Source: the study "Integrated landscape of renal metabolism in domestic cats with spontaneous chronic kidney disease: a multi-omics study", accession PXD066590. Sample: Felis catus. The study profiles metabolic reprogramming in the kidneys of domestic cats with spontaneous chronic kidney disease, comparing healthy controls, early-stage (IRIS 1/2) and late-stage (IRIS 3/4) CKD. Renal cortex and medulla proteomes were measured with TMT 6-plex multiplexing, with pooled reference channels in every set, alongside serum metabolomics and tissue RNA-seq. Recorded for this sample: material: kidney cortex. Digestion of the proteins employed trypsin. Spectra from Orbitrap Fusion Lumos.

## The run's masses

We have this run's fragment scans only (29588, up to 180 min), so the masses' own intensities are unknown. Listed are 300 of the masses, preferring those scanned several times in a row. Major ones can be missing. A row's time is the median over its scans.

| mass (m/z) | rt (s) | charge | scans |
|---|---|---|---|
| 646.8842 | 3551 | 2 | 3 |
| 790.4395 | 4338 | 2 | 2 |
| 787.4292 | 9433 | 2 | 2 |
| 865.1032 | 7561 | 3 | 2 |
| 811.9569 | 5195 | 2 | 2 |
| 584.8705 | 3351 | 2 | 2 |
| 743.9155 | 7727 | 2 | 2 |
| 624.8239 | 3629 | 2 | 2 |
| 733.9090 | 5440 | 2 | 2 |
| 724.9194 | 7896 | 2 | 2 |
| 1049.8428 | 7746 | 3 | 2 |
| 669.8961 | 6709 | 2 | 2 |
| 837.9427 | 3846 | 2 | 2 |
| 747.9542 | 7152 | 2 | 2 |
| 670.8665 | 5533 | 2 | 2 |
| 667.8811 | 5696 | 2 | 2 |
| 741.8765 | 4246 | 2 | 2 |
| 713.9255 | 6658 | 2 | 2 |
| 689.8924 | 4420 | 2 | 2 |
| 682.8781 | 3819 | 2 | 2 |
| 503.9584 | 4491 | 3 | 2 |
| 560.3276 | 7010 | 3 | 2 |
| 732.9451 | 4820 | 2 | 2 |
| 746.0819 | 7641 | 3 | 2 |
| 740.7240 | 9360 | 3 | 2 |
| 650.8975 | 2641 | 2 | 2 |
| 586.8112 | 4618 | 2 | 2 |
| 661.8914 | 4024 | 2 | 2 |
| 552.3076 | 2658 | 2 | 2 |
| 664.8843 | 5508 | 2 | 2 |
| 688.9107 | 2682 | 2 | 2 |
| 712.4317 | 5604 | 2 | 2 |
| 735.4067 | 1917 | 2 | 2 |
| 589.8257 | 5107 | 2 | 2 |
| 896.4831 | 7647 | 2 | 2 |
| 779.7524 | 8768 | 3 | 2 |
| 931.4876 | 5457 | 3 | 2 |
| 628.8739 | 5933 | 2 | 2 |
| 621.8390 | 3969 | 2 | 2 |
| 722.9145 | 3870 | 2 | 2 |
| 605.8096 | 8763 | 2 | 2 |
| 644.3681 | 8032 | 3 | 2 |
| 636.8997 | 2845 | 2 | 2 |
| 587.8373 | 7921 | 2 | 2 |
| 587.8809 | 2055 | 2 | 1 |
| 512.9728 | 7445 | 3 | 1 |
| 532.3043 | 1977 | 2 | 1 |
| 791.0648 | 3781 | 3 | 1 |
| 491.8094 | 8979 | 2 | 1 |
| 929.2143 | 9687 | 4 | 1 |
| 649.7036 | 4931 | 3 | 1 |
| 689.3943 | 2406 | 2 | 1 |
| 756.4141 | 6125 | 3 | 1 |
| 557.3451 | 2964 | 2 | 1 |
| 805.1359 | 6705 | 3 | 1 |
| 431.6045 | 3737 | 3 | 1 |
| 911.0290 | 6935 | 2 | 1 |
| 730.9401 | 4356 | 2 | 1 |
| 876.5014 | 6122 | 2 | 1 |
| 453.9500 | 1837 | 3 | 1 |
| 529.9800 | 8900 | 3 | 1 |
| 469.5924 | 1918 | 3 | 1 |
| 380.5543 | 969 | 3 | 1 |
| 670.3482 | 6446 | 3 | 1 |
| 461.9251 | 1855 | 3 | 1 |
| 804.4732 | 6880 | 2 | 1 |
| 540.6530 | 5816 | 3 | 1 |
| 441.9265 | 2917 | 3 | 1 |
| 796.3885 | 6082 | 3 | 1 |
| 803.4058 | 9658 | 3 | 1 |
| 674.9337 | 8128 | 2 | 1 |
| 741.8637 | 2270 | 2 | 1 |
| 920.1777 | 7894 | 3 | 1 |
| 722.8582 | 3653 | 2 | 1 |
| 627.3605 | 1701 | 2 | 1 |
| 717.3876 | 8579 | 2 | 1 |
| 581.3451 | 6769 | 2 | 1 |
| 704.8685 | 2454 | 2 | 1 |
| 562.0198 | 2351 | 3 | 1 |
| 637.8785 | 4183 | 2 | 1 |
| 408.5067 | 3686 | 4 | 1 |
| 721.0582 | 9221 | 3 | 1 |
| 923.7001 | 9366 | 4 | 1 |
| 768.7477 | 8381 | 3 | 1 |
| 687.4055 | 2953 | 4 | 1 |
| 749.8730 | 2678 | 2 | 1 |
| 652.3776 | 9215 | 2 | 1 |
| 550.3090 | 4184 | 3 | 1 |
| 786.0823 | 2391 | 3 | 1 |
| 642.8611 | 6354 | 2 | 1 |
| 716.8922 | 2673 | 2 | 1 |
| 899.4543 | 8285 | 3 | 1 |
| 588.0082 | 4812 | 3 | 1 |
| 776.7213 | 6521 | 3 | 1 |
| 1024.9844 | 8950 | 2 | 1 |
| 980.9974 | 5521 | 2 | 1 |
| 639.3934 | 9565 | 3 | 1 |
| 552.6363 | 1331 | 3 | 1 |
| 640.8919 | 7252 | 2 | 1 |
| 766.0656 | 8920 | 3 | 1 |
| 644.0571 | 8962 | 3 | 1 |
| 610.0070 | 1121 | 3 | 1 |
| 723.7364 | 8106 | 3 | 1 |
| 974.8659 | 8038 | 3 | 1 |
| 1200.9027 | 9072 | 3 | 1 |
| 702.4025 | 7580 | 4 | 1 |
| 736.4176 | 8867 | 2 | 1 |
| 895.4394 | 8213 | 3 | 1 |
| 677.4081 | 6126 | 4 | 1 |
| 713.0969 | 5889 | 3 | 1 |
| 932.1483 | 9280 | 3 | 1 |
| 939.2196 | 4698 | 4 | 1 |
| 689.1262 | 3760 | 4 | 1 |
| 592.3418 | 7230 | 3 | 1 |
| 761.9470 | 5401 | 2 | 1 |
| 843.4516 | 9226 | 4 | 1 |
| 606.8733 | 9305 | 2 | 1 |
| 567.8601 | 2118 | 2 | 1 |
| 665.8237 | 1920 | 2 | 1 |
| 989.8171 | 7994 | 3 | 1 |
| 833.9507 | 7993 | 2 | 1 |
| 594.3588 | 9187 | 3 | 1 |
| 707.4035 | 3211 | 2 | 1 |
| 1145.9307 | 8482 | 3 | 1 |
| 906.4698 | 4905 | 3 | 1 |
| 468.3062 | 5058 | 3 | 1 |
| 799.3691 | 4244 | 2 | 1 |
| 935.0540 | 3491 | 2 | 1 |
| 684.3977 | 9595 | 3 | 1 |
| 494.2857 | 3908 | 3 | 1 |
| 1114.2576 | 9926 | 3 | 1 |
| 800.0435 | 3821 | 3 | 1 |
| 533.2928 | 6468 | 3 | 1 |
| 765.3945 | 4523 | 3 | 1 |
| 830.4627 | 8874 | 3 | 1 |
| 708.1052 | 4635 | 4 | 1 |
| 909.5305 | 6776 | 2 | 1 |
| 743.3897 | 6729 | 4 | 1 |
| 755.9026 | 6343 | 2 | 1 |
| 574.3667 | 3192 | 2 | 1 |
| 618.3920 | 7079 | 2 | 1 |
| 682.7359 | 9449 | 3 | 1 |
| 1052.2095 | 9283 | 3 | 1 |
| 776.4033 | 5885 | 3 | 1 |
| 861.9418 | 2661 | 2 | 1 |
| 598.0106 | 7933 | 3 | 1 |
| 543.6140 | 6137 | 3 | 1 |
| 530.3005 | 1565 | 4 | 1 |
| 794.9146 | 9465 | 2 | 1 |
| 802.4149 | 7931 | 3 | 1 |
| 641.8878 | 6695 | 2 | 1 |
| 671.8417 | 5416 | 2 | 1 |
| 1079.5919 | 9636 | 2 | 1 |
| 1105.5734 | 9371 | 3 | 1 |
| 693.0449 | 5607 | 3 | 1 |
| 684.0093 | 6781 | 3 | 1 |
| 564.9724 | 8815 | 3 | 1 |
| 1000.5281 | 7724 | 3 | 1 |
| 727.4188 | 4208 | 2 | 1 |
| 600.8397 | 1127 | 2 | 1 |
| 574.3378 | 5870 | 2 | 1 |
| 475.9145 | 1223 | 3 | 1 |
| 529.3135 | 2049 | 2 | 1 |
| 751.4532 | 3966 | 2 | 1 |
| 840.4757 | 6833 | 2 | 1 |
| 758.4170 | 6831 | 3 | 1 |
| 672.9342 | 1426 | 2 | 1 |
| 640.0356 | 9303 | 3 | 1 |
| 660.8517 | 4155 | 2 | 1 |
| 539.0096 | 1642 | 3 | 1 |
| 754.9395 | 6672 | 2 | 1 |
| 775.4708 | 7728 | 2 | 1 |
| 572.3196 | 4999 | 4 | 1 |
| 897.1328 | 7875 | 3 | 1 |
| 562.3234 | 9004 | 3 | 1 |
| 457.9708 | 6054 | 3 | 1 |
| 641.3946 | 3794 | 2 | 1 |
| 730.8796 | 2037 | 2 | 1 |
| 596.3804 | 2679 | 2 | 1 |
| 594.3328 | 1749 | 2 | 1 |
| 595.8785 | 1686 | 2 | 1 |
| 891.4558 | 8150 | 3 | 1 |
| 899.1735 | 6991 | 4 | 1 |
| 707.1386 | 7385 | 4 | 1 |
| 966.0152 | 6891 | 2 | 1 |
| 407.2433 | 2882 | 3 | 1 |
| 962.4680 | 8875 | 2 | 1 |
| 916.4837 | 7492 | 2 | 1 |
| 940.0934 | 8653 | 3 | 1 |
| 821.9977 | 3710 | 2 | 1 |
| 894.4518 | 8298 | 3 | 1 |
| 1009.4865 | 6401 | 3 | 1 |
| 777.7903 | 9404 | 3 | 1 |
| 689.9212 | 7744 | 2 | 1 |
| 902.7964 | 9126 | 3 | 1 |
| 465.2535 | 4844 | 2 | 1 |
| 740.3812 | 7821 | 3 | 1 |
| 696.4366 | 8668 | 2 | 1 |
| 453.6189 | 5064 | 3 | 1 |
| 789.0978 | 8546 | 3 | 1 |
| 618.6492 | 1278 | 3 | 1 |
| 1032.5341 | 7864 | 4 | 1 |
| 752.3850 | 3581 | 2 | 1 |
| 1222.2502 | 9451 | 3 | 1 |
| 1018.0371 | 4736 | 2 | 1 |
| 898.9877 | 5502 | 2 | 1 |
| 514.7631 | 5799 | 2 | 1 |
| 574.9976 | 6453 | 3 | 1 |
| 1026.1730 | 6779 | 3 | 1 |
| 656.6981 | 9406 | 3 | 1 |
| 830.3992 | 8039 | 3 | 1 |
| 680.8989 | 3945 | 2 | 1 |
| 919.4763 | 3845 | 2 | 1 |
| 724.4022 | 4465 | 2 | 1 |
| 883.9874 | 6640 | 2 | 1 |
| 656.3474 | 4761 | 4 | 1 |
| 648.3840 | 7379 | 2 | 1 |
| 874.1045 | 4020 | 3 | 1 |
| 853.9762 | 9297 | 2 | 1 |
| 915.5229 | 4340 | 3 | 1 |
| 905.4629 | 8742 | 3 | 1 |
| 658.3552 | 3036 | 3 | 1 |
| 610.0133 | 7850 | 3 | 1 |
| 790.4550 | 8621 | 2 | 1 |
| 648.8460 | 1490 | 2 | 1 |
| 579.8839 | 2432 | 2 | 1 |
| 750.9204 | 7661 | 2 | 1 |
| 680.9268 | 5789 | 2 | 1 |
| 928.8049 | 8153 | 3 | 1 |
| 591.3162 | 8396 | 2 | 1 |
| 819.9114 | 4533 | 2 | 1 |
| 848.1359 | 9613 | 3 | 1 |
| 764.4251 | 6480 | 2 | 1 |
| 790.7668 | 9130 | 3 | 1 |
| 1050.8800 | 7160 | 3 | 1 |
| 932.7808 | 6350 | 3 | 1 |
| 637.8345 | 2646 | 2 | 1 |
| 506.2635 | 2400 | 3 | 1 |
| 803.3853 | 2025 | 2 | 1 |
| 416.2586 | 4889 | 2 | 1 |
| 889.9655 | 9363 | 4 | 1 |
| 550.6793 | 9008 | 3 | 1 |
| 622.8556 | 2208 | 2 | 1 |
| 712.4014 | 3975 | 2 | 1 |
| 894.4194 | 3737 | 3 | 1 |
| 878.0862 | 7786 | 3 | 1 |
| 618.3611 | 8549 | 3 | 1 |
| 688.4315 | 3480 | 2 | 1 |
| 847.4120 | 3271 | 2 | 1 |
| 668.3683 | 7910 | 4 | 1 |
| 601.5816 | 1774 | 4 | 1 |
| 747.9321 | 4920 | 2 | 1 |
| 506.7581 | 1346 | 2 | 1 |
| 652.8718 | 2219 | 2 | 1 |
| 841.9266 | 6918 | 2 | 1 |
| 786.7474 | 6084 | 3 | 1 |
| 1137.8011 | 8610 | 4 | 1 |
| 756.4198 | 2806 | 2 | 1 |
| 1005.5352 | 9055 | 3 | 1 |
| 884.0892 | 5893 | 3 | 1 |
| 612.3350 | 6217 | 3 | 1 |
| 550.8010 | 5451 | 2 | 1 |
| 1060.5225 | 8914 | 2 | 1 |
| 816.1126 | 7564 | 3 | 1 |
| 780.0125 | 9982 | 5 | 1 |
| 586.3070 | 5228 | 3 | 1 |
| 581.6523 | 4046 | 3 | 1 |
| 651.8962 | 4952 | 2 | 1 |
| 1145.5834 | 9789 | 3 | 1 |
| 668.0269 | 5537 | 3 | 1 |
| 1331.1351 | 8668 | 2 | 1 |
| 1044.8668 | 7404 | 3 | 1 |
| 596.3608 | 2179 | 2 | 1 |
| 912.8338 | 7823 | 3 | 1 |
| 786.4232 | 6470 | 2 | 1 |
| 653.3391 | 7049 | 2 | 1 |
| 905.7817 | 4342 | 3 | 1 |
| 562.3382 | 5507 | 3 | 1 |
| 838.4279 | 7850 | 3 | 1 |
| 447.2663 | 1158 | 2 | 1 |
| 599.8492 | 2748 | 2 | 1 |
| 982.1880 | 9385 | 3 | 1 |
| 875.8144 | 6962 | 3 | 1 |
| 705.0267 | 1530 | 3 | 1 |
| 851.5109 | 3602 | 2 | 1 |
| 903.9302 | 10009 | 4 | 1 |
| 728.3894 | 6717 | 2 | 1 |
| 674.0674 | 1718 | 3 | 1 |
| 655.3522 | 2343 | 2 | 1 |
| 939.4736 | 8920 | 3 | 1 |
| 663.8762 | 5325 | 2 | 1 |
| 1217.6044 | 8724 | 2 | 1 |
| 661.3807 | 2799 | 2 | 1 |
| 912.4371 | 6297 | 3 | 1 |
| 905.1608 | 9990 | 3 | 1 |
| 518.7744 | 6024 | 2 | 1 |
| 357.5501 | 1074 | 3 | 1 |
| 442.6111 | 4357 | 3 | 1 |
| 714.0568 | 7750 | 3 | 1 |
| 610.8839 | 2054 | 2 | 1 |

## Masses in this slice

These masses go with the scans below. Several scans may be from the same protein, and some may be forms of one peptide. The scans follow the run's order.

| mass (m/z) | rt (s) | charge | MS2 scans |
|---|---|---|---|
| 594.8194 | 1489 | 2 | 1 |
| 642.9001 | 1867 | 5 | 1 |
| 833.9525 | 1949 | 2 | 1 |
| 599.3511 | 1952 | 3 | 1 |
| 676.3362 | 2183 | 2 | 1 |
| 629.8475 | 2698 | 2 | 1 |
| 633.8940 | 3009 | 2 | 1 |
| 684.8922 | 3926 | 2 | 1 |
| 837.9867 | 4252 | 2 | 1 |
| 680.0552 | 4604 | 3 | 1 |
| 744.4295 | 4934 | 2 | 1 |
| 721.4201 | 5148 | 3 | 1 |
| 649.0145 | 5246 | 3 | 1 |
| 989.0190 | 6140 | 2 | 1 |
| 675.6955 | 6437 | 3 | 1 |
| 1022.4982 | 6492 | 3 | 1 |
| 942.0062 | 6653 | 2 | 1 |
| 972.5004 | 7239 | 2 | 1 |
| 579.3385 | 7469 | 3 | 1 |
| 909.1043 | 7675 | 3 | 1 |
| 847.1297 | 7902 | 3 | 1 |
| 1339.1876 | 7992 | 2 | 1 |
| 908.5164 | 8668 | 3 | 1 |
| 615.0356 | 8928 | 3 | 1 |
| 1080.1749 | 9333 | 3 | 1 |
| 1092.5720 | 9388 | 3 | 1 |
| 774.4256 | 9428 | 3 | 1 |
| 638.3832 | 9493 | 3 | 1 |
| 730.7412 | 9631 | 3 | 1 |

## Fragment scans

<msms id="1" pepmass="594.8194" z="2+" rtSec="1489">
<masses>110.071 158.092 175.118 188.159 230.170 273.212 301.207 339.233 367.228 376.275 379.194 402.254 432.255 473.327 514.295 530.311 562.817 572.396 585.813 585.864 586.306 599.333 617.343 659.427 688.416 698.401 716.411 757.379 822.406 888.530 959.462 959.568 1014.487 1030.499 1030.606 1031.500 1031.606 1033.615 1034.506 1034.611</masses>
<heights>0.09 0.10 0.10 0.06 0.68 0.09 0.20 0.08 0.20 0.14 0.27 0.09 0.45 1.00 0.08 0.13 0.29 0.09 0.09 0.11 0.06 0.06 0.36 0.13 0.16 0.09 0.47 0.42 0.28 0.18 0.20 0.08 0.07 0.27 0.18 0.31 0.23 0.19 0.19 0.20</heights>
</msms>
ID: [TMT6plex]-HFQDLSGR
Conf.: 99%
Source protein: LDL receptor related protein associated protein 1 (LRPAP1, A0ABI7ZB08)
Marked peaks:
ion	m/z
imm H	110.071
y1-NH3	158.092
y1	175.118
whole tag	230.170
a1	339.233
b1	367.228
b4^2	379.194
y4	432.255
b2	514.295
prec-H2O^2	585.813
prec-NH3^2	586.306
b4	757.379
y7	822.406

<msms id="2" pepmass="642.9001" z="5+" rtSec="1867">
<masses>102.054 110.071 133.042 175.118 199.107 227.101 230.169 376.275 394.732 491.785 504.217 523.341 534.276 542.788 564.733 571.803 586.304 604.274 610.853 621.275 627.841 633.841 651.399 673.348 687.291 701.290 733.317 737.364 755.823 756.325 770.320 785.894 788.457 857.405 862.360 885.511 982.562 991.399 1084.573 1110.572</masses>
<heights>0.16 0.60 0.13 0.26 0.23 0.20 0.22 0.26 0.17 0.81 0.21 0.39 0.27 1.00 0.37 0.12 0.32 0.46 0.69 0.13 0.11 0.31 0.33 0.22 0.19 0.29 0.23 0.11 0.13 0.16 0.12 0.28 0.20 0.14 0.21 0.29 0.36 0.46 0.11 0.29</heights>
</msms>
ID: unassigned

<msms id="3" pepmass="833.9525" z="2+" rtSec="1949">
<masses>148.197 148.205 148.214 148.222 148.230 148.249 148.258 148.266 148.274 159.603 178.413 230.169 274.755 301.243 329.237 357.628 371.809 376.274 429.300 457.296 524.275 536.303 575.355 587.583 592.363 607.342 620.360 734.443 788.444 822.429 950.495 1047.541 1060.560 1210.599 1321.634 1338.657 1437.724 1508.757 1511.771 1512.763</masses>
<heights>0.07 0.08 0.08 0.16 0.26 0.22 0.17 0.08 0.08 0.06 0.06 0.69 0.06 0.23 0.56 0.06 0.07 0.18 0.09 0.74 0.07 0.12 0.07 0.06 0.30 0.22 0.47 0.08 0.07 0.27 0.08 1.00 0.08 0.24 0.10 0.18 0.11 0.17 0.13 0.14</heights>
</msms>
ID: [TMT6plex]-VQYPQSQAC[Carbamidomethyl]K[TMT6plex]
Conf.: 99%
Source protein: AAA+ ATPase domain-containing protein (DYNC1H1, A0ABI7XU61)
Marked peaks:
ion	m/z
whole tag	230.169
a1	301.243
b1	329.237
y1	376.274
a2	429.300
b2	457.296
y7^2	524.275
y2	536.303
a3	592.363
y3	607.342
b3	620.360
y5	822.429
y6	950.495
y7	1047.541
b7	1060.560
y8	1210.599
y9-NH3	1321.634
y9	1338.657

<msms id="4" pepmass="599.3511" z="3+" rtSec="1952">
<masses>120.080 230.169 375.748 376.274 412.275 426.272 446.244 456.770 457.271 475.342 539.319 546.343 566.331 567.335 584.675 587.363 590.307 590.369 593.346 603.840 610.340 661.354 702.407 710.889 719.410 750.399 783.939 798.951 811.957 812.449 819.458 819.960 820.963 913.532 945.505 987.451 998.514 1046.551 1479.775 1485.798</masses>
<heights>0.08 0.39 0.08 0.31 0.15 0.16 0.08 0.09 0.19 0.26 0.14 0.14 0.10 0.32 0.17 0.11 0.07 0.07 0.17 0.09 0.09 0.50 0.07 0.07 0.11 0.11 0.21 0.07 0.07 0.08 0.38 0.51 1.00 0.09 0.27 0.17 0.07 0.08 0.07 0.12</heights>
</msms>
ID: [TMT6plex]-YK[TMT6plex]TPEEDVK[TMT6plex]
Conf.: 99%
Source protein: Collagen type XII alpha 1 chain (COL12A1, A0ABI7XGY5)
Marked peaks:
ion	m/z
whole tag	230.169
b2^2	375.748
y1	376.274
b3^2	426.272
y2	475.342
b5^2	539.319
y3	590.369
prec-H2O^3	593.346
b6^2	603.840
b7^2	661.354
y8^2	702.407
b8^2	710.889
y4	719.410
y6	945.505
y7	1046.551

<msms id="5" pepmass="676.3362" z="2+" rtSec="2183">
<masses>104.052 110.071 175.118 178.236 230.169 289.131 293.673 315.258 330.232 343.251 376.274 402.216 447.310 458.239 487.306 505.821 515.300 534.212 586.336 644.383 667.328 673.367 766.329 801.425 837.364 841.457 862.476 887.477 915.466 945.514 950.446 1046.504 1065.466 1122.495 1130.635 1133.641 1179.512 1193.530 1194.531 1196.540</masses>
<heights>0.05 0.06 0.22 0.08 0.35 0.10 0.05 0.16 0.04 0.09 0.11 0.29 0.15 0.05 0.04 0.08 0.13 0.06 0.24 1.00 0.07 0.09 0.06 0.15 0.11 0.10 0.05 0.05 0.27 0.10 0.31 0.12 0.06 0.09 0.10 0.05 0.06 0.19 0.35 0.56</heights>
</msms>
ID: [TMT6plex]-GDIASQNMMR
Conf.: 99%
Source protein: Collagen type XII alpha 1 chain (COL12A1, A0ABI7XGY5)
Marked peaks:
ion	m/z
imm M	104.052
y1	175.118
whole tag	230.169
y2-NH3	289.131
b2	402.216
a3	487.306
b3	515.300
y4-NH3	534.212
b4	586.336
prec-H2O^2	667.328
b5	673.367
y6	766.329
b6	801.425
y7	837.364
a7	887.477
b7	915.466
y8	950.446
b8	1046.504
y9	1065.466

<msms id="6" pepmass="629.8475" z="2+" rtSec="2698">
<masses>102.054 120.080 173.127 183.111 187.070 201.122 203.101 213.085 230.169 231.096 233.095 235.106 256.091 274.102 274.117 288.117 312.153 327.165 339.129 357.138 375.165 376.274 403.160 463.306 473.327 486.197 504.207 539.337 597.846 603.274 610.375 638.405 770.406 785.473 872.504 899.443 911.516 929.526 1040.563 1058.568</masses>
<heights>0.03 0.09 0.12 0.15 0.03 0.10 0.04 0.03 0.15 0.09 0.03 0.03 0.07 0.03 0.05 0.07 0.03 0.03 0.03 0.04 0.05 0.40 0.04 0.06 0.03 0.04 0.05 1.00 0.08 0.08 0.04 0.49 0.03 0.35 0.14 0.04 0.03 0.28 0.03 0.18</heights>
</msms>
ID: VTEGSFVYK[TMT6plex]
Conf.: 99%
Source protein: Rab GDP dissociation inhibitor (GDI2, A0ABI7Y7N5)
Marked peaks:
ion	m/z
imm E	102.054
imm F	120.080
a2	173.127
b2-H2O	183.111
internal-EG	187.070
b2	201.122
internal-TE-CO	203.101
internal-TE-H2O	213.085
whole tag	230.169
internal-TE	231.096
internal-SF	235.106
internal-EGS-H2O	256.091
internal-EGS	274.102
internal-TEG	288.117
b3-H2O	312.153
y1	376.274
y2	539.337
b6-H2O	603.274
y3	638.405
y4	785.473
y5	872.504
y6-H2O	911.516
y6	929.526
y7-H2O	1040.563
y7	1058.568

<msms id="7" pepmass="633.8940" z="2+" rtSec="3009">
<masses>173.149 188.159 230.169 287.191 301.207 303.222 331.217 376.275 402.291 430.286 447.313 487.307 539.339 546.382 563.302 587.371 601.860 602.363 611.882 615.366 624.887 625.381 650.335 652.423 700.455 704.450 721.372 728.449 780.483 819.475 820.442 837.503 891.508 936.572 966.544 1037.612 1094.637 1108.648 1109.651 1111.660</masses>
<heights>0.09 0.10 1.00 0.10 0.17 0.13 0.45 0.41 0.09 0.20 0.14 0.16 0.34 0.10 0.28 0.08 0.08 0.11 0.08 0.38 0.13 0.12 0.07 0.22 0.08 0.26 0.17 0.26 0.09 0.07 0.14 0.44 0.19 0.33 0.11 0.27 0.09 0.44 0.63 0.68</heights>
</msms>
ID: [TMT6plex]-TVGQLYK[TMT6plex]
Conf.: 99%
Source protein: Myosin-9 (MYH9, A0ABI7YXZ1)
Marked peaks:
ion	m/z
whole tag	230.169
a1	303.222
b1	331.217
y1	376.275
a2	402.291
b2	430.286
b3	487.307
y2	539.339
a4	587.371
b4	615.366
prec-H2O^2	624.887
prec-NH3^2	625.381
y3	652.423
a5	700.455
b5	728.449
y4	780.483
y5	837.503
b6	891.508
y6	936.572

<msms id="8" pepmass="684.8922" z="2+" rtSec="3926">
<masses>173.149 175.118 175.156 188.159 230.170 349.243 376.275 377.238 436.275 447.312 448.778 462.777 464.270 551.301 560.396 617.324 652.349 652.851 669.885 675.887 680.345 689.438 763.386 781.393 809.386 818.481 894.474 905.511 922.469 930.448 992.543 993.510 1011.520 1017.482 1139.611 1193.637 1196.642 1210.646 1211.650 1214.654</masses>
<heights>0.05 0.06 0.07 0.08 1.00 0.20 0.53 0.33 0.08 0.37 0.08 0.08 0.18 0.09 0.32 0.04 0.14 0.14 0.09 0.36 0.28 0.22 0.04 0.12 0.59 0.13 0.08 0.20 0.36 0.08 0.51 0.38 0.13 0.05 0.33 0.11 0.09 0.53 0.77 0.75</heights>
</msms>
ID: [TMT6plex]-FSSEELAK[TMT6plex]
Conf.: 99%
Source protein: LDL receptor related protein associated protein 1 (LRPAP1, A0ABI7ZB08)
Marked peaks:
ion	m/z
whole tag	230.170
a1	349.243
y1	376.275
b1	377.238
a2	436.275
y2	447.312
b2	464.270
b3	551.301
y3	560.396
a4	652.349
prec-H2O^2	675.887
b4	680.345
y4	689.438
a5	781.393
b5	809.386
y5	818.481
a6	894.474
y6	905.511
b6	922.469
y7	992.543
b7	993.510

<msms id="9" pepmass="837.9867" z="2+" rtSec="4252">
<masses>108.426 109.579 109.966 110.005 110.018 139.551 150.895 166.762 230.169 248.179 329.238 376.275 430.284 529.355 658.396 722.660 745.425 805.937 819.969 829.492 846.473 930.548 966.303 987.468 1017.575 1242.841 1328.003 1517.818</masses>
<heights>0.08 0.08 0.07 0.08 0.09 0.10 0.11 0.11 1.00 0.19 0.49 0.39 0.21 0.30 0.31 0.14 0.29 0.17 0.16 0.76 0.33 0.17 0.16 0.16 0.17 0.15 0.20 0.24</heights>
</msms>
ID: [TMT6plex]-VTVESTPNLEK[TMT6plex]
Conf.: 99%
Source protein: Microtubule associated protein 7 (MAP7, A0ABI7WUP8)
Marked peaks:
ion	m/z
whole tag	230.169
b1	329.238
y1	376.275
b2	430.284
b3	529.355
b4	658.396
b5	745.425
y5	829.492
b6	846.473
y6	930.548
y7	1017.575

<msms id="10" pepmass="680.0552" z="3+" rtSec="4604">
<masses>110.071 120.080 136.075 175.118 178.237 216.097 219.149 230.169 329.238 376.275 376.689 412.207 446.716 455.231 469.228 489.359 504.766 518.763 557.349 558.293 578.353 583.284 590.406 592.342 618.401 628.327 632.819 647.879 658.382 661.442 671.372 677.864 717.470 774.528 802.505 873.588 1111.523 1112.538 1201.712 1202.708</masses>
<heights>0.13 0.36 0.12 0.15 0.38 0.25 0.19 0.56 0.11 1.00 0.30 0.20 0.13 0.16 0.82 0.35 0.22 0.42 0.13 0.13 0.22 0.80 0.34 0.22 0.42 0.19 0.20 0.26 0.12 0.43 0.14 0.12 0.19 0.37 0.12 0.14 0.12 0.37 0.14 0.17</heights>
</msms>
ID: [TMT6plex]-AGPHC[Carbamidomethyl]ANVEVIATLK[TMT6plex]
Conf.: 99%
Source protein: C-X-C motif chemokine (PPBP, A0ABI7X6W7)
Marked peaks:
ion	m/z
imm H	110.071
whole tag	230.169
y1	376.275
b5^2	376.689
b6^2	412.207
b7^2	469.228
y2	489.359
b8^2	518.763
b9^2	583.284
y3	590.406
b4	592.342
b10^2	632.819
y4	661.442
y5	774.528
y6	873.588

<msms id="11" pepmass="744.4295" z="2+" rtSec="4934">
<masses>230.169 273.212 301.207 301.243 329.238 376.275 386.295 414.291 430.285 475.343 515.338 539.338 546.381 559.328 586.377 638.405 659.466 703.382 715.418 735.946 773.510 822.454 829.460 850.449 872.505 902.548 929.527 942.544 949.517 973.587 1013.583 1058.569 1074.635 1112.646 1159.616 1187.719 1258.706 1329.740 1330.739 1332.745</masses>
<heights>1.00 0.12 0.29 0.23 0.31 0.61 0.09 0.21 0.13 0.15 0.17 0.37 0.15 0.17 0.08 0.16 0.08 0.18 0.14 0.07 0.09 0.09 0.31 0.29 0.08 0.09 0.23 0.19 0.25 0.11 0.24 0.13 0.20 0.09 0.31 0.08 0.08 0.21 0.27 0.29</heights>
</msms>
Compared with scan 6, the neutral mass is about 229.16 Da heavier. The peaks in common include that scan's y1, y2, y3, y5, y6 and y7. Shifted by that mass: scan 6's b2 to 430.285.
ID: [TMT6plex]-VTEGSFVYK[TMT6plex]
Conf.: 99%
Source protein: Rab GDP dissociation inhibitor (GDI2, A0ABI7Y7N5)
Marked peaks:
ion	m/z
whole tag	230.169
a1	301.243
b1	329.238
y1	376.275
b2	430.285
y2	539.338
b3	559.328
y3	638.405
b5	703.382
a6	822.454
b6	850.449
y5	872.505
y6	929.527
b7	949.517
y7	1058.569
y8	1159.616

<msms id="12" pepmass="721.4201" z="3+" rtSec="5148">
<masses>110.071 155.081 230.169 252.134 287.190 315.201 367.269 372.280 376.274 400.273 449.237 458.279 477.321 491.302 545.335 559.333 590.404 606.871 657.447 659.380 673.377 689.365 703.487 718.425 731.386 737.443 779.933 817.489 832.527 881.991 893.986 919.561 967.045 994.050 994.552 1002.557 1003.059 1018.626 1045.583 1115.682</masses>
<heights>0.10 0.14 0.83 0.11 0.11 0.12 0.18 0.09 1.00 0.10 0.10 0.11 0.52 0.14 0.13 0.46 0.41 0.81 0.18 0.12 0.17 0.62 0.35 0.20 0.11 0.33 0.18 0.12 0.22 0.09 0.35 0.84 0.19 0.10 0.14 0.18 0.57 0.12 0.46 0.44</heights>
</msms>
ID: [TMT6plex]-GLSSDAK[TMT6plex]PMVNLDK[TMT6plex]
Conf.: 99%
Source protein: SAP domain-containing protein (SARNP, A0ABI7ZEJ0)
Marked peaks:
ion	m/z
whole tag	230.169
b1	287.190
a2	372.280
y1	376.274
b2	400.273
y2	491.302
b7^2	559.333
b9^2	673.377
b5	689.365
y4	718.425
y9^2	737.443
b11^2	779.933
y5	817.489
y12^2	881.991
b13^2	893.986
y7	1045.583

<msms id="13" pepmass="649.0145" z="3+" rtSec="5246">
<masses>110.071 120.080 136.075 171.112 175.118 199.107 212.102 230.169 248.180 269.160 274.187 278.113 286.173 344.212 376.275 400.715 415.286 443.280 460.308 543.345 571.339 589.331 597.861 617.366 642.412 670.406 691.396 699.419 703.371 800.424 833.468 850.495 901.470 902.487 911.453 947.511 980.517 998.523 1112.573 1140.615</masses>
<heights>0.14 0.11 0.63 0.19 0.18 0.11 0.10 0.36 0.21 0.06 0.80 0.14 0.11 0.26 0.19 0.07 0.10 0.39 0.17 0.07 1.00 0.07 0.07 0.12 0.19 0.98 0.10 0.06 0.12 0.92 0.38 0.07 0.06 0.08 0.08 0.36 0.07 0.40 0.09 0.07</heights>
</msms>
ID: [TMT6plex]-NVQVYNPTPNSLDVR
Conf.: 99%
Source protein: Collagen type XII alpha 1 chain (COL12A1, A0ABI7XGY5)
Marked peaks:
ion	m/z
imm Y	136.075
internal-PT-CO	171.112
y1	175.118
internal-PT	199.107
internal-NP	212.102
whole tag	230.169
y2	274.187
internal-YN	278.113
b1	344.212
y7^2	400.715
a2	415.286
b2	443.280
a3	543.345
b3	571.339
y5	589.331
a4	642.412
b4	670.406
y6	703.371
y7	800.424
b5	833.468
y8	901.470
b6	947.511
y9-H2O	980.517
y9	998.523
y10	1112.573

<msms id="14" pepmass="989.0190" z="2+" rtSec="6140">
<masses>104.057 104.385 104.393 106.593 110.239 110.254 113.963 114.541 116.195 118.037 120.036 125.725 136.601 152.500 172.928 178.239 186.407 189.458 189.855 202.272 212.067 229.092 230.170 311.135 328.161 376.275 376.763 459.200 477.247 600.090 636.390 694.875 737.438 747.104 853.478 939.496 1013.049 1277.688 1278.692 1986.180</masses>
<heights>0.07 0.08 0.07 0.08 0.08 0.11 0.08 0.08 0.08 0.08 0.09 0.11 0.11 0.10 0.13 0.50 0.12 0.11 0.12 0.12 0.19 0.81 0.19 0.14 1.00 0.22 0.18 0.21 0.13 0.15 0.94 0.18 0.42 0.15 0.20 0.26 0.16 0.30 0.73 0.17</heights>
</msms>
ID: NNVMLQPLQSDTPYK[TMT6plex]
Conf.: 99%
Source protein: Collagen type XII alpha 1 chain (COL12A1, A0ABI7XGY5)
Marked peaks:
ion	m/z
b2-NH3	212.067
b2	229.092
whole tag	230.170
b3-NH3	311.135
b3	328.161
y1	376.275
b4	459.200
y3	636.390
y4	737.438
y6	939.496
y9	1277.688

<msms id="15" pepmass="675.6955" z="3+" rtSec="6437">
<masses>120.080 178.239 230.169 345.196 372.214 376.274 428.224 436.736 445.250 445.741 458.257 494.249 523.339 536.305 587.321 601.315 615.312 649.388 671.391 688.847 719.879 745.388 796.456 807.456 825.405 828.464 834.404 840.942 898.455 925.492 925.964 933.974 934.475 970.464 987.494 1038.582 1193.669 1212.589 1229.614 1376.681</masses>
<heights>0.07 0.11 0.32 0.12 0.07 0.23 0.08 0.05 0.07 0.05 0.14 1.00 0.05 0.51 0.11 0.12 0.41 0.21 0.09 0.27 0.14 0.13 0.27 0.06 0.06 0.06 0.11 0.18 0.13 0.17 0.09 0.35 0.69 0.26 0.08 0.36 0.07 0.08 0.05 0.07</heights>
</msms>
ID: [TMT6plex]-DIEREDIEFIC[Carbamidomethyl]K[TMT6plex]
Conf.: 99%
Source protein: T-complex protein 1 subunit delta (CCT4, A0ABI7VRY6)
Marked peaks:
ion	m/z
imm F	120.080
whole tag	230.169
b1	345.196
b4^2	372.214
y1	376.274
b5-NH3^2	428.224
b5^2	436.736
b6^2	494.249
y2	536.305
b3	587.321
b8^2	615.312
y3	649.388
b9^2	688.847
y9^2	719.879
b10^2	745.388
y4	796.456
b11^2	825.405
y11^2	840.942
y5	925.492
b6-NH3	970.464
b6	987.494
y6	1038.582
b8-NH3	1212.589
b8	1229.614
b9	1376.681

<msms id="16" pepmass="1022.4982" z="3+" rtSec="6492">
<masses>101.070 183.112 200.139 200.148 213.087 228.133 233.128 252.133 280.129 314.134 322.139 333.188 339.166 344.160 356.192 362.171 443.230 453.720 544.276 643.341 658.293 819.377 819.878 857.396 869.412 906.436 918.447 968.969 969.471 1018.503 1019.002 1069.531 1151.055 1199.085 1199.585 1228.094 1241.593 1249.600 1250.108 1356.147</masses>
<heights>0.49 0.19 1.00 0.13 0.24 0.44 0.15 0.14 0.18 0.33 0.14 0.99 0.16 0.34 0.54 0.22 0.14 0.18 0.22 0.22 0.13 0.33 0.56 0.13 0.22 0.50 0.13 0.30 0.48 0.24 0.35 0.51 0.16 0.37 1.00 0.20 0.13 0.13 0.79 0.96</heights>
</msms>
ID: NLQPDTPYTVTVVPVYAEGDGGRTSDTGR
Conf.: 90%
Source protein: Collagen type XII alpha 1 chain (COL12A1, A0ABI7XGY5)
Marked peaks:
ion	m/z
imm Q	101.070
a2	200.139
b2	228.133
internal-PDT	314.134
y3	333.188
b3-NH3	339.166
internal-TPY-H2O	344.160
b3	356.192
internal-TPY	362.171
y9^2	453.720
y16^2	819.377
y16^2 13C	819.878
y9	906.436
y18^2	918.447
y19^2	968.969
y19^2 13C	969.471
y20^2	1018.503
y20^2 13C	1019.002
y23^2	1199.085
y23^2 13C	1199.585
y24^2	1249.600

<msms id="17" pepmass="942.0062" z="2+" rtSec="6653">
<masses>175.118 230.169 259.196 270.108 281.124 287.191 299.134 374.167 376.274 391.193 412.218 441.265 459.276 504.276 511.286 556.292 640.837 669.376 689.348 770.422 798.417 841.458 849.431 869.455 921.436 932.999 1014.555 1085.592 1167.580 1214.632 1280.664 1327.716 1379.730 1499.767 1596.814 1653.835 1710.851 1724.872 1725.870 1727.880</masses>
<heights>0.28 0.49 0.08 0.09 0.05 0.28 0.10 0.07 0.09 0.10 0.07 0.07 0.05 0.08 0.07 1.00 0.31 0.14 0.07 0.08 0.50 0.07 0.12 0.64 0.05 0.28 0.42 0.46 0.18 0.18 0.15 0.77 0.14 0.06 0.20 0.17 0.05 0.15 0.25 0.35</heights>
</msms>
ID: [TMT6plex]-GPGDLEAPSNLVISER
Conf.: 99%
Source protein: Collagen type XII alpha 1 chain (COL12A1, A0ABI7XGY5)
Marked peaks:
ion	m/z
y1	175.118
whole tag	230.169
a1	259.196
internal-PGD	270.108
internal-PSN-H2O	281.124
b1	287.191
internal-PSN	299.134
y3-NH3	374.167
y3	391.193
internal-PSNL	412.218
b3	441.265
y4	504.276
internal-PSNLV	511.286
b4	556.292
b5	669.376
a6	770.422
b6	798.417
a7	841.458
b7	869.455
prec-H2O^2	932.999
y9	1014.555
y10	1085.592
b10	1167.580
y11	1214.632
b11	1280.664
y12	1327.716
b12	1379.730
y14	1499.767
y15	1596.814

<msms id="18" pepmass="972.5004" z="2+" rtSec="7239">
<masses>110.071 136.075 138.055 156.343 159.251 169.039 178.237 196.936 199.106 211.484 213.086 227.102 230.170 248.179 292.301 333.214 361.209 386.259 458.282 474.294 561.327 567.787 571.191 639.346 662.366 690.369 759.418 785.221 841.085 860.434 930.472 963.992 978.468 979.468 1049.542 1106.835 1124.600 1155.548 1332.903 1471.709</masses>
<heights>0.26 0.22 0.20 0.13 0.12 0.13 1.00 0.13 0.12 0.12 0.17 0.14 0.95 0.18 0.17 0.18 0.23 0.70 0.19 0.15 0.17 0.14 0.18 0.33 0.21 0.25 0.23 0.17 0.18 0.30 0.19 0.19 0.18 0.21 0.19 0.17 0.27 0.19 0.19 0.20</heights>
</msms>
ID: [TMT6plex]-MISEVTGGVSDTISYR
Conf.: 90%
Source protein: Allograft inflammatory factor 1 like (AIF1L, A0ABI8APK7)
Marked peaks:
ion	m/z
imm Y	136.075
whole tag	230.170
a1	333.214
b1	361.209
b2	474.294
b3	561.327
y5	639.346
b4	690.369
prec-NH3^2	963.992

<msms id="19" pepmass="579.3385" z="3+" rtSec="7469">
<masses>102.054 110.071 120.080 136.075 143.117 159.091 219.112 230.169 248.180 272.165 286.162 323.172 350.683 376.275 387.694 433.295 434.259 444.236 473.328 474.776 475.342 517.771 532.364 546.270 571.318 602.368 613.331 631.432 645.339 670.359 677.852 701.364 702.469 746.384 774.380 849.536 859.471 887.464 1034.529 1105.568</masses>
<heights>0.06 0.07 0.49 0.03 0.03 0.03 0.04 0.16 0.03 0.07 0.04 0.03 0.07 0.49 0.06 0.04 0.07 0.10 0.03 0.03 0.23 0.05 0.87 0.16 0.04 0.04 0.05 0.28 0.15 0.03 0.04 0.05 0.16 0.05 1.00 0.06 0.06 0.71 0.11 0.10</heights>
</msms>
ID: [TMT6plex]-NSDVEIFAVGVK[TMT6plex]
Conf.: 99%
Source protein: Collagen type XII alpha 1 chain (COL12A1, A0ABI7XGY5)
Marked peaks:
ion	m/z
imm E	102.054
imm F	120.080
internal-FA	219.112
whole tag	230.169
y1	376.275
y2	475.342
y3	532.364
b3	546.270
y4	631.432
b4	645.339
y5	702.469
a5	746.384
b5	774.380
y6	849.536
a6	859.471
b6	887.464
b7	1034.529
b8	1105.568

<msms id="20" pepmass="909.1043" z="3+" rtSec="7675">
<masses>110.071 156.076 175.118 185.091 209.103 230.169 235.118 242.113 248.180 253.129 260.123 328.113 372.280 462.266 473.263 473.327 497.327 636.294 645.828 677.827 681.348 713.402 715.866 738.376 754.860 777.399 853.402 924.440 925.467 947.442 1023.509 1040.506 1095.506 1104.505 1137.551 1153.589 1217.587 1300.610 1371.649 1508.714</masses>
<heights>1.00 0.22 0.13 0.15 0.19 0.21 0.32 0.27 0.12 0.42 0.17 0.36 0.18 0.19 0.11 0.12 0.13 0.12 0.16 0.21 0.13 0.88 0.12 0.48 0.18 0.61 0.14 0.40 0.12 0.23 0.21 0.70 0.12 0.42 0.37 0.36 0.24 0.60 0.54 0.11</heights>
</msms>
ID: [TMT6plex]-M[Oxidation]IATDPDDIHAYNVADFESLSR
Conf.: 99%
Source protein: Collagen type XII alpha 1 chain (COL12A1, A0ABI7XGY5)
Marked peaks:
ion	m/z
imm H	110.071
y1	175.118
internal-HA	209.103
whole tag	230.169
internal-DPD	328.113
y4	462.266
b3-CH4SO	497.327
b10^2	677.827
b5-CH4SO	713.402
y6	738.376
y13^2	754.860
b5	777.399
y7	853.402
y8	924.440
y9	1023.509
b8-CH4SO	1040.506
b8	1104.505
y10	1137.551
b9-CH4SO	1153.589
b9	1217.587
y11	1300.610
y12	1371.649
y13	1508.714

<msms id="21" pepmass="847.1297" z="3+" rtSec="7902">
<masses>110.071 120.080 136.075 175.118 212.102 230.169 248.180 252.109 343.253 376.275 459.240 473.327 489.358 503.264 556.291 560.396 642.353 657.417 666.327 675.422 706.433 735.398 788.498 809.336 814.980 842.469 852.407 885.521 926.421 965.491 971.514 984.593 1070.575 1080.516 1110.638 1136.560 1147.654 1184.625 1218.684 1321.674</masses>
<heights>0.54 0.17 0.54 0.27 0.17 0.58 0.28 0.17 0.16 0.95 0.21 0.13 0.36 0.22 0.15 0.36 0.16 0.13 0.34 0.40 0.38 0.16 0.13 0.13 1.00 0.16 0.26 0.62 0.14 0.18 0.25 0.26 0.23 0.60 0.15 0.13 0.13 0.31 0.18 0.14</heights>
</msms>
ID: [TMT6plex]-VALSGLDVYAHNVETVPELQR
Conf.: 99%
Source protein: Lipoyl synthase, mitochondrial (LIAS, A0ABI7YHY5)
Marked peaks:
ion	m/z
imm H	110.071
imm Y	136.075
y1	175.118
whole tag	230.169
y5	642.353
b5	657.417
b12^2	735.398
y7	842.469
b7	885.521
y8	971.514
b8	984.593
y9	1070.575
b9	1147.654
y10	1184.625
b10	1218.684
y11	1321.674

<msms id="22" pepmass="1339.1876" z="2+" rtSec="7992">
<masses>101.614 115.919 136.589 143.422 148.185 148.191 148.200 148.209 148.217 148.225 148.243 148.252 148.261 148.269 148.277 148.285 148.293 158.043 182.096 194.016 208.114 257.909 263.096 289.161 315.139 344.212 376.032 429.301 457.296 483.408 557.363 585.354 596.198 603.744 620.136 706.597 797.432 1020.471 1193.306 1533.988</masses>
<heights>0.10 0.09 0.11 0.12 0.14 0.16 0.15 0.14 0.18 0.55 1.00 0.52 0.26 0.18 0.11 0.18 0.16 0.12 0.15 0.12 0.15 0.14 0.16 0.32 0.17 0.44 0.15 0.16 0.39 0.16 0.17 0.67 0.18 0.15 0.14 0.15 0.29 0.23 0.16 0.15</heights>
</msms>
ID: [TMT6plex]-NLQPDTPYTVTVVPVYAEGDGGR
Conf.: 90%
Source protein: Collagen type XII alpha 1 chain (COL12A1, A0ABI7XGY5)
Marked peaks:
ion	m/z
y3	289.161
b1	344.212
a2	429.301
b2	457.296
a3	557.363
b3	585.354
b5	797.432
y10	1020.471

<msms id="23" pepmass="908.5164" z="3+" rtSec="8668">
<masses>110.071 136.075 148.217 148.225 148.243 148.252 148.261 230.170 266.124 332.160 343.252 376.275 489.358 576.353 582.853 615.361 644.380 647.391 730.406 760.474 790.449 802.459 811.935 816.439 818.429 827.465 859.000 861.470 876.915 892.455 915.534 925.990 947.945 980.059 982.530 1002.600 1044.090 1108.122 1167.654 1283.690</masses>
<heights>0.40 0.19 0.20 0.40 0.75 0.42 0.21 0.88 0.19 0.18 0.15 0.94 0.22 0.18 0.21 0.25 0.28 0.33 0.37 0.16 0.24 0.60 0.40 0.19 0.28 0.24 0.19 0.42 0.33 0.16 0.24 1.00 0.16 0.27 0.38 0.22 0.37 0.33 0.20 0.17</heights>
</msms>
ID: [TMT6plex]-EAAIK[TMT6plex]EETEYVELLAAEK[TMT6plex]
Conf.: 99%
Source protein: Cation/H+ exchanger transmembrane domain-containing protein (TMCO3, A0ABI7YTH8)
Marked peaks:
ion	m/z
imm Y	136.075
whole tag	230.170
y1	376.275
y3	576.353
b7^2	615.361
y4	647.391
b9^2	730.406
y5	760.474
b10^2	811.935
b11^2	861.470
b12^2	925.990
b13^2	982.530
y7	1002.600

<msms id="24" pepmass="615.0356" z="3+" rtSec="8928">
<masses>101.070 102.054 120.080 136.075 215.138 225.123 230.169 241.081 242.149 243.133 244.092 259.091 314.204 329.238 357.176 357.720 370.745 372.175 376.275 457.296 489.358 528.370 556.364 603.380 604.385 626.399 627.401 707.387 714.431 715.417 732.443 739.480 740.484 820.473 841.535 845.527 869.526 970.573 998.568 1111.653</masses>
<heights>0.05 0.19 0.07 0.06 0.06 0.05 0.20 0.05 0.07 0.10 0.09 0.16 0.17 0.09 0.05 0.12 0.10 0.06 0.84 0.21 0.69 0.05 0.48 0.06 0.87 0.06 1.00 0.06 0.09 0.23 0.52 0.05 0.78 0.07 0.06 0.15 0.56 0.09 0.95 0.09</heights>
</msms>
ID: [TMT6plex]-VQVALEELQDLK[TMT6plex]
Conf.: 99%
Source protein: AAA+ ATPase domain-containing protein (DYNC1H1, A0ABI7XU61)
Marked peaks:
ion	m/z
imm Q	101.070
imm E	102.054
internal-LE-CO	215.138
internal-LE-H2O	225.123
whole tag	230.169
internal-EE-H2O	241.081
internal-LQ	242.149
internal-LE	243.133
internal-QD	244.092
internal-EE	259.091
b1	329.238
internal-LQD	357.176
y4-H2O^2	357.720
internal-LEE	372.175
y1	376.275
b2	457.296
y2	489.358
a3	528.370
b3	556.364
y3	604.385
b4	627.401
y4-H2O	714.431
y4-NH3	715.417
y4	732.443
b5	740.484
a6	841.535
y5	845.527
b6	869.526
a7	970.573
b7	998.568
b8	1111.653

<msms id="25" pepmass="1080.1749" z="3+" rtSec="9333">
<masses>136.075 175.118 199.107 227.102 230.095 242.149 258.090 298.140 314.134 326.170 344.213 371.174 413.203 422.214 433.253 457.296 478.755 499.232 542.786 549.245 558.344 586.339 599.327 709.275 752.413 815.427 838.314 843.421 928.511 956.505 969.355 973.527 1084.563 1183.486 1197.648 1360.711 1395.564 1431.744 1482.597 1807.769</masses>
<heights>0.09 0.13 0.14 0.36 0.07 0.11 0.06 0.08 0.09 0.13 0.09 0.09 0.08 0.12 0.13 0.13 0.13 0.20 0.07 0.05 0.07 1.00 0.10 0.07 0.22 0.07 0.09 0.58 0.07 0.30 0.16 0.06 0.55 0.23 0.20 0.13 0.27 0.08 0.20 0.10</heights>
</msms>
ID: [TMT6plex]-NLEPC[Carbamidomethyl]LQIYAPEVSPDTIMEC[Carbamidomethyl]AMGDR
Conf.: 99%
Source protein: Gamma-interferon-inducible lysosomal thiol reductase (IFI30, A0ABI8AEH2)
Marked peaks:
ion	m/z
imm Y	136.075
y1	175.118
internal-EP-CO	199.107
internal-EP	227.102
internal-PC[Carbamidomethyl]-CO	230.095
internal-LQ	242.149
internal-PC[Carbamidomethyl]	258.090
internal-APE	298.140
internal-PDT	314.134
internal-PEV	326.170
b1	344.213
internal-PC[Carbamidomethyl]L	371.174
internal-PEVS	413.203
b2	457.296
internal-PC[Carbamidomethyl]LQ	499.232
y5	549.245
a3	558.344
b3	586.339
y6	709.275
a5	815.427
y7	838.314
b5	843.421
a6	928.511
b6	956.505
y8	969.355
b7	1084.563
y10	1183.486
b8	1197.648
b9	1360.711
y12	1395.564
b10	1431.744
y13	1482.597
y16	1807.769

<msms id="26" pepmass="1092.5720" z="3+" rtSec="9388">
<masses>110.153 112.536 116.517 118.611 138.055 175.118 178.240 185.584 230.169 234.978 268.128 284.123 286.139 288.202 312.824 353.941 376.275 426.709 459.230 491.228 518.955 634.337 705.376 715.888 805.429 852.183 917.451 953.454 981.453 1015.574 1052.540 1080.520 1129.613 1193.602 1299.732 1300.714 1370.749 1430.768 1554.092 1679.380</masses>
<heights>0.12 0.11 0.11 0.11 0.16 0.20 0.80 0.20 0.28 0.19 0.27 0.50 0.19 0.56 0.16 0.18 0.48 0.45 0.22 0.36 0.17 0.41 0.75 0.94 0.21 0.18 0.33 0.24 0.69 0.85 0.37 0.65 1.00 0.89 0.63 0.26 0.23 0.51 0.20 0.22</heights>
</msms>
ID: [TMT6plex]-AFADAM[Oxidation]EVIPSTLAENAGLNPISTVTELR
Conf.: 90%
Source protein: T-complex protein 1 subunit delta (CCT4, A0ABI7VRY6)
Marked peaks:
ion	m/z
y1	175.118
whole tag	230.169
internal-PST-H2O	268.128
internal-PST	286.139
y2	288.202
b4	634.337
b5	705.376
y7	805.429
b7-CH4SO	917.451
a7	953.454
b7	981.453
y9	1015.574
b8	1080.520
y10	1129.613
b9	1193.602
y12	1299.732
y13	1370.749

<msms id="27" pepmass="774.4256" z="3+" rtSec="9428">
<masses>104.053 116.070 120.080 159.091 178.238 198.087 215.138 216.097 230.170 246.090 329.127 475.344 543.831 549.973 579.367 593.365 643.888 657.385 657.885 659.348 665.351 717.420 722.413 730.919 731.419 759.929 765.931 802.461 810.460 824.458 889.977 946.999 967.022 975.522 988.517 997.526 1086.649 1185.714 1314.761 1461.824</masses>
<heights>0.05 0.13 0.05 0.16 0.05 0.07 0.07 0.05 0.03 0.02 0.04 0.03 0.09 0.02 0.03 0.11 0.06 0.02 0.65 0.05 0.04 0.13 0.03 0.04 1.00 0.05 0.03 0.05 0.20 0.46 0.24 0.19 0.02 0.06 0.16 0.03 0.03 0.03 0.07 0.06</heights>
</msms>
ID: [TMT6plex]-LK[TMT6plex]EQEVEFWMNTIVP
Conf.: 99%
Source protein: Carboxylesterase 5A (CES5A, Q8I034)
Marked peaks:
ion	m/z
imm M	104.053
y1	116.070
imm F	120.080
imm W	159.091
internal-NT-H2O	198.087
y2	215.138
internal-NT	216.097
whole tag	230.170
internal-MN	246.090
b5^2	543.831
b6^2	593.365
b7^2	657.885
b8-H2O^2	722.413
b8^2	731.419
b9^2	824.458
b10^2	889.977
b11^2	946.999
b12-H2O^2	988.517
b12^2	997.526
b5	1086.649
b6	1185.714
b7	1314.761
b8	1461.824

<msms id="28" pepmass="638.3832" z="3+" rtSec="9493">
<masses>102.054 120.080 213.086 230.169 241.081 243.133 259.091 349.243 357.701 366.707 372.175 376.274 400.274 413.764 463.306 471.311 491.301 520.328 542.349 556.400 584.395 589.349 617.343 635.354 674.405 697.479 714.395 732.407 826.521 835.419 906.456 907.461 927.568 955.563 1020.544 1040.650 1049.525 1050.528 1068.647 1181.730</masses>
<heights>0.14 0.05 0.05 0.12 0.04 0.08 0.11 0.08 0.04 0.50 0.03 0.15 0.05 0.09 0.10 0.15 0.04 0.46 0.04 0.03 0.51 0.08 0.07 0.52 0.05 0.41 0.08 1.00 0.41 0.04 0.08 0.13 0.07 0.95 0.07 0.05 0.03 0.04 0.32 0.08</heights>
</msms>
ID: [TMT6plex]-GIALLEELLPN[Deamidated]GSK[TMT6plex]
Conf.: 99%
Source protein: Fission, mitochondrial 1 (FIS1, A0ABI7W8W4)
Marked peaks:
ion	m/z
imm E	102.054
internal-PN[Deamidated]	213.086
whole tag	230.169
internal-EE-H2O	241.081
internal-LE	243.133
internal-EE	259.091
y5-H2O^2	357.701
y5^2	366.707
internal-LEE	372.175
y1	376.274
b2	400.274
y2	463.306
b3	471.311
y3	520.328
a4	556.400
b4	584.395
y4-H2O	617.343
y4	635.354
b5	697.479
y5-H2O	714.395
y5	732.407
b6	826.521
a7	927.568
b7	955.563
a8	1040.650
b8	1068.647
b9	1181.730

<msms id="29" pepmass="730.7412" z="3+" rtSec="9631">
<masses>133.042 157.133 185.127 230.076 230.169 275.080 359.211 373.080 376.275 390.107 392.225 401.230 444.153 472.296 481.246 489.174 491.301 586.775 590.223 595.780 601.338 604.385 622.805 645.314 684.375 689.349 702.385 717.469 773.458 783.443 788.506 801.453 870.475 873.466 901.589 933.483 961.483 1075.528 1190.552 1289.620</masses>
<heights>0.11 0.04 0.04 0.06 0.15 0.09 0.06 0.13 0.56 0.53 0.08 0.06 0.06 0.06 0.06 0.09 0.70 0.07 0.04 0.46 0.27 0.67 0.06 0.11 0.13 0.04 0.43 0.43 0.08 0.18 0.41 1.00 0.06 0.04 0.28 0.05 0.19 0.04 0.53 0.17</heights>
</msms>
ID: [TMT6plex]-ELETVC[Carbamidomethyl]NDVLALLDK[TMT6plex]
Conf.: 99%
Source protein: 14-3-3 domain-containing protein (YWHAH, A0ABI7YRY9)
Marked peaks:
ion	m/z
imm C(cam)	133.042
internal-LA-CO	157.133
internal-LA	185.127
internal-ND	230.076
whole tag	230.169
internal-C[Carbamidomethyl]N	275.080
b1	359.211
y1	376.275
internal-C[Carbamidomethyl]ND	390.107
b2	472.296
internal-VC[Carbamidomethyl]ND	489.174
y2	491.301
b3	601.338
y3	604.385
b4-H2O	684.375
b4	702.385
y4	717.469
a5	773.458
b5-H2O	783.443
y5	788.506
b5	801.453
y6	901.589
a6	933.483
b6	961.483
b7	1075.528
b8	1190.552
b9	1289.620

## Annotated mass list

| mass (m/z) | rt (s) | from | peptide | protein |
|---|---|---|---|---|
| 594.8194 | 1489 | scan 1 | [TMT6plex]-HFQDLSGR | LRPAP1 |
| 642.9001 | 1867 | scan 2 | not assigned | - |
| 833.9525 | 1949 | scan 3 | [TMT6plex]-VQYPQSQAC[Carbamidomethyl]K[TMT6plex] | DYNC1H1 |
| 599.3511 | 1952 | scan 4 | [TMT6plex]-YK[TMT6plex]TPEEDVK[TMT6plex] | COL12A1 |
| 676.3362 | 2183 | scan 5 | [TMT6plex]-GDIASQNMMR | COL12A1 |
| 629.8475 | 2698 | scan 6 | VTEGSFVYK[TMT6plex] | GDI2 |
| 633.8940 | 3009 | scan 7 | [TMT6plex]-TVGQLYK[TMT6plex] | MYH9 |
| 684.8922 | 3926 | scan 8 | [TMT6plex]-FSSEELAK[TMT6plex] | LRPAP1 |
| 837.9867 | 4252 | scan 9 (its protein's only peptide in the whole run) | [TMT6plex]-VTVESTPNLEK[TMT6plex] | MAP7 (rests on one peptide) |
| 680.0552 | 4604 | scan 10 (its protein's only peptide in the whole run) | [TMT6plex]-AGPHC[Carbamidomethyl]ANVEVIATLK[TMT6plex] | PPBP (rests on one peptide) |
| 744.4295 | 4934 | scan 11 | [TMT6plex]-VTEGSFVYK[TMT6plex] | GDI2 |
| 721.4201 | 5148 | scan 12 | [TMT6plex]-GLSSDAK[TMT6plex]PMVNLDK[TMT6plex] | SARNP |
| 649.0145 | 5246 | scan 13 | [TMT6plex]-NVQVYNPTPNSLDVR | COL12A1 |
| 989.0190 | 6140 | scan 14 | NNVMLQPLQSDTPYK[TMT6plex] | COL12A1 |
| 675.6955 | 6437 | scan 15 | [TMT6plex]-DIEREDIEFIC[Carbamidomethyl]K[TMT6plex] | CCT4 |
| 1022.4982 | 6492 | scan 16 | NLQPDTPYTVTVVPVYAEGDGGRTSDTGR | COL12A1 |
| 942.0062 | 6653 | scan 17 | [TMT6plex]-GPGDLEAPSNLVISER | COL12A1 |
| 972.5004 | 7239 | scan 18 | [TMT6plex]-MISEVTGGVSDTISYR | AIF1L |
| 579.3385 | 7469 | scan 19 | [TMT6plex]-NSDVEIFAVGVK[TMT6plex] | COL12A1 |
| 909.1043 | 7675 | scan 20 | [TMT6plex]-M[Oxidation]IATDPDDIHAYNVADFESLSR | COL12A1 |
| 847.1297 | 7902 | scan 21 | [TMT6plex]-VALSGLDVYAHNVETVPELQR | LIAS |
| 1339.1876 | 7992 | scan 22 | [TMT6plex]-NLQPDTPYTVTVVPVYAEGDGGR | COL12A1 |
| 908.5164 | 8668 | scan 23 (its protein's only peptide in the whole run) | [TMT6plex]-EAAIK[TMT6plex]EETEYVELLAAEK[TMT6plex] | TMCO3 (rests on one peptide) |
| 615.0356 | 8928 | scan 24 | [TMT6plex]-VQVALEELQDLK[TMT6plex] | DYNC1H1 |
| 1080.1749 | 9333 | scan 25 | [TMT6plex]-NLEPC[Carbamidomethyl]LQIYAPEVSPDTIMEC[Carbamidomethyl]AMGDR | IFI30 |
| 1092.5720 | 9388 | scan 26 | [TMT6plex]-AFADAM[Oxidation]EVIPSTLAENAGLNPISTVTELR | CCT4 |
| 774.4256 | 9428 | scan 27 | [TMT6plex]-LK[TMT6plex]EQEVEFWMNTIVP | CES5A |
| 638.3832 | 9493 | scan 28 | [TMT6plex]-GIALLEELLPN[Deamidated]GSK[TMT6plex] | FIS1 |
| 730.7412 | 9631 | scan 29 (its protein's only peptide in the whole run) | [TMT6plex]-ELETVC[Carbamidomethyl]NDVLALLDK[TMT6plex] | YWHAH (rests on one peptide) |

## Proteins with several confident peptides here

- Scans 1 and 8: 2 peptides of LDL receptor related protein associated protein 1 (LRPAP1, A0ABI7ZB08). These scans cover residues 319-326 and 497-504 of its 513 residues.
- Scans 3 and 24: 2 peptides of AAA+ ATPase domain-containing protein (DYNC1H1, A0ABI7XU61). These scans cover residues 625-634 and 1319-1330 of its 4447 residues.
- Scans 4, 5, 13, 14, 16, 17, 19, 20 and 22: 9 peptides of Collagen type XII alpha 1 chain (COL12A1, A0ABI7XGY5). These scans cover residues 566-577, 1345-1366, 1381-1396, 1600-1608, 1901-1929, 1938-1952, 2077-2091 and 2895-2904 of its 3062 residues.
- Scans 15 and 26: 2 peptides of T-complex protein 1 subunit delta (CCT4, A0ABI7VRY6). These scans cover residues 416-427 and 542-570 of its 628 residues.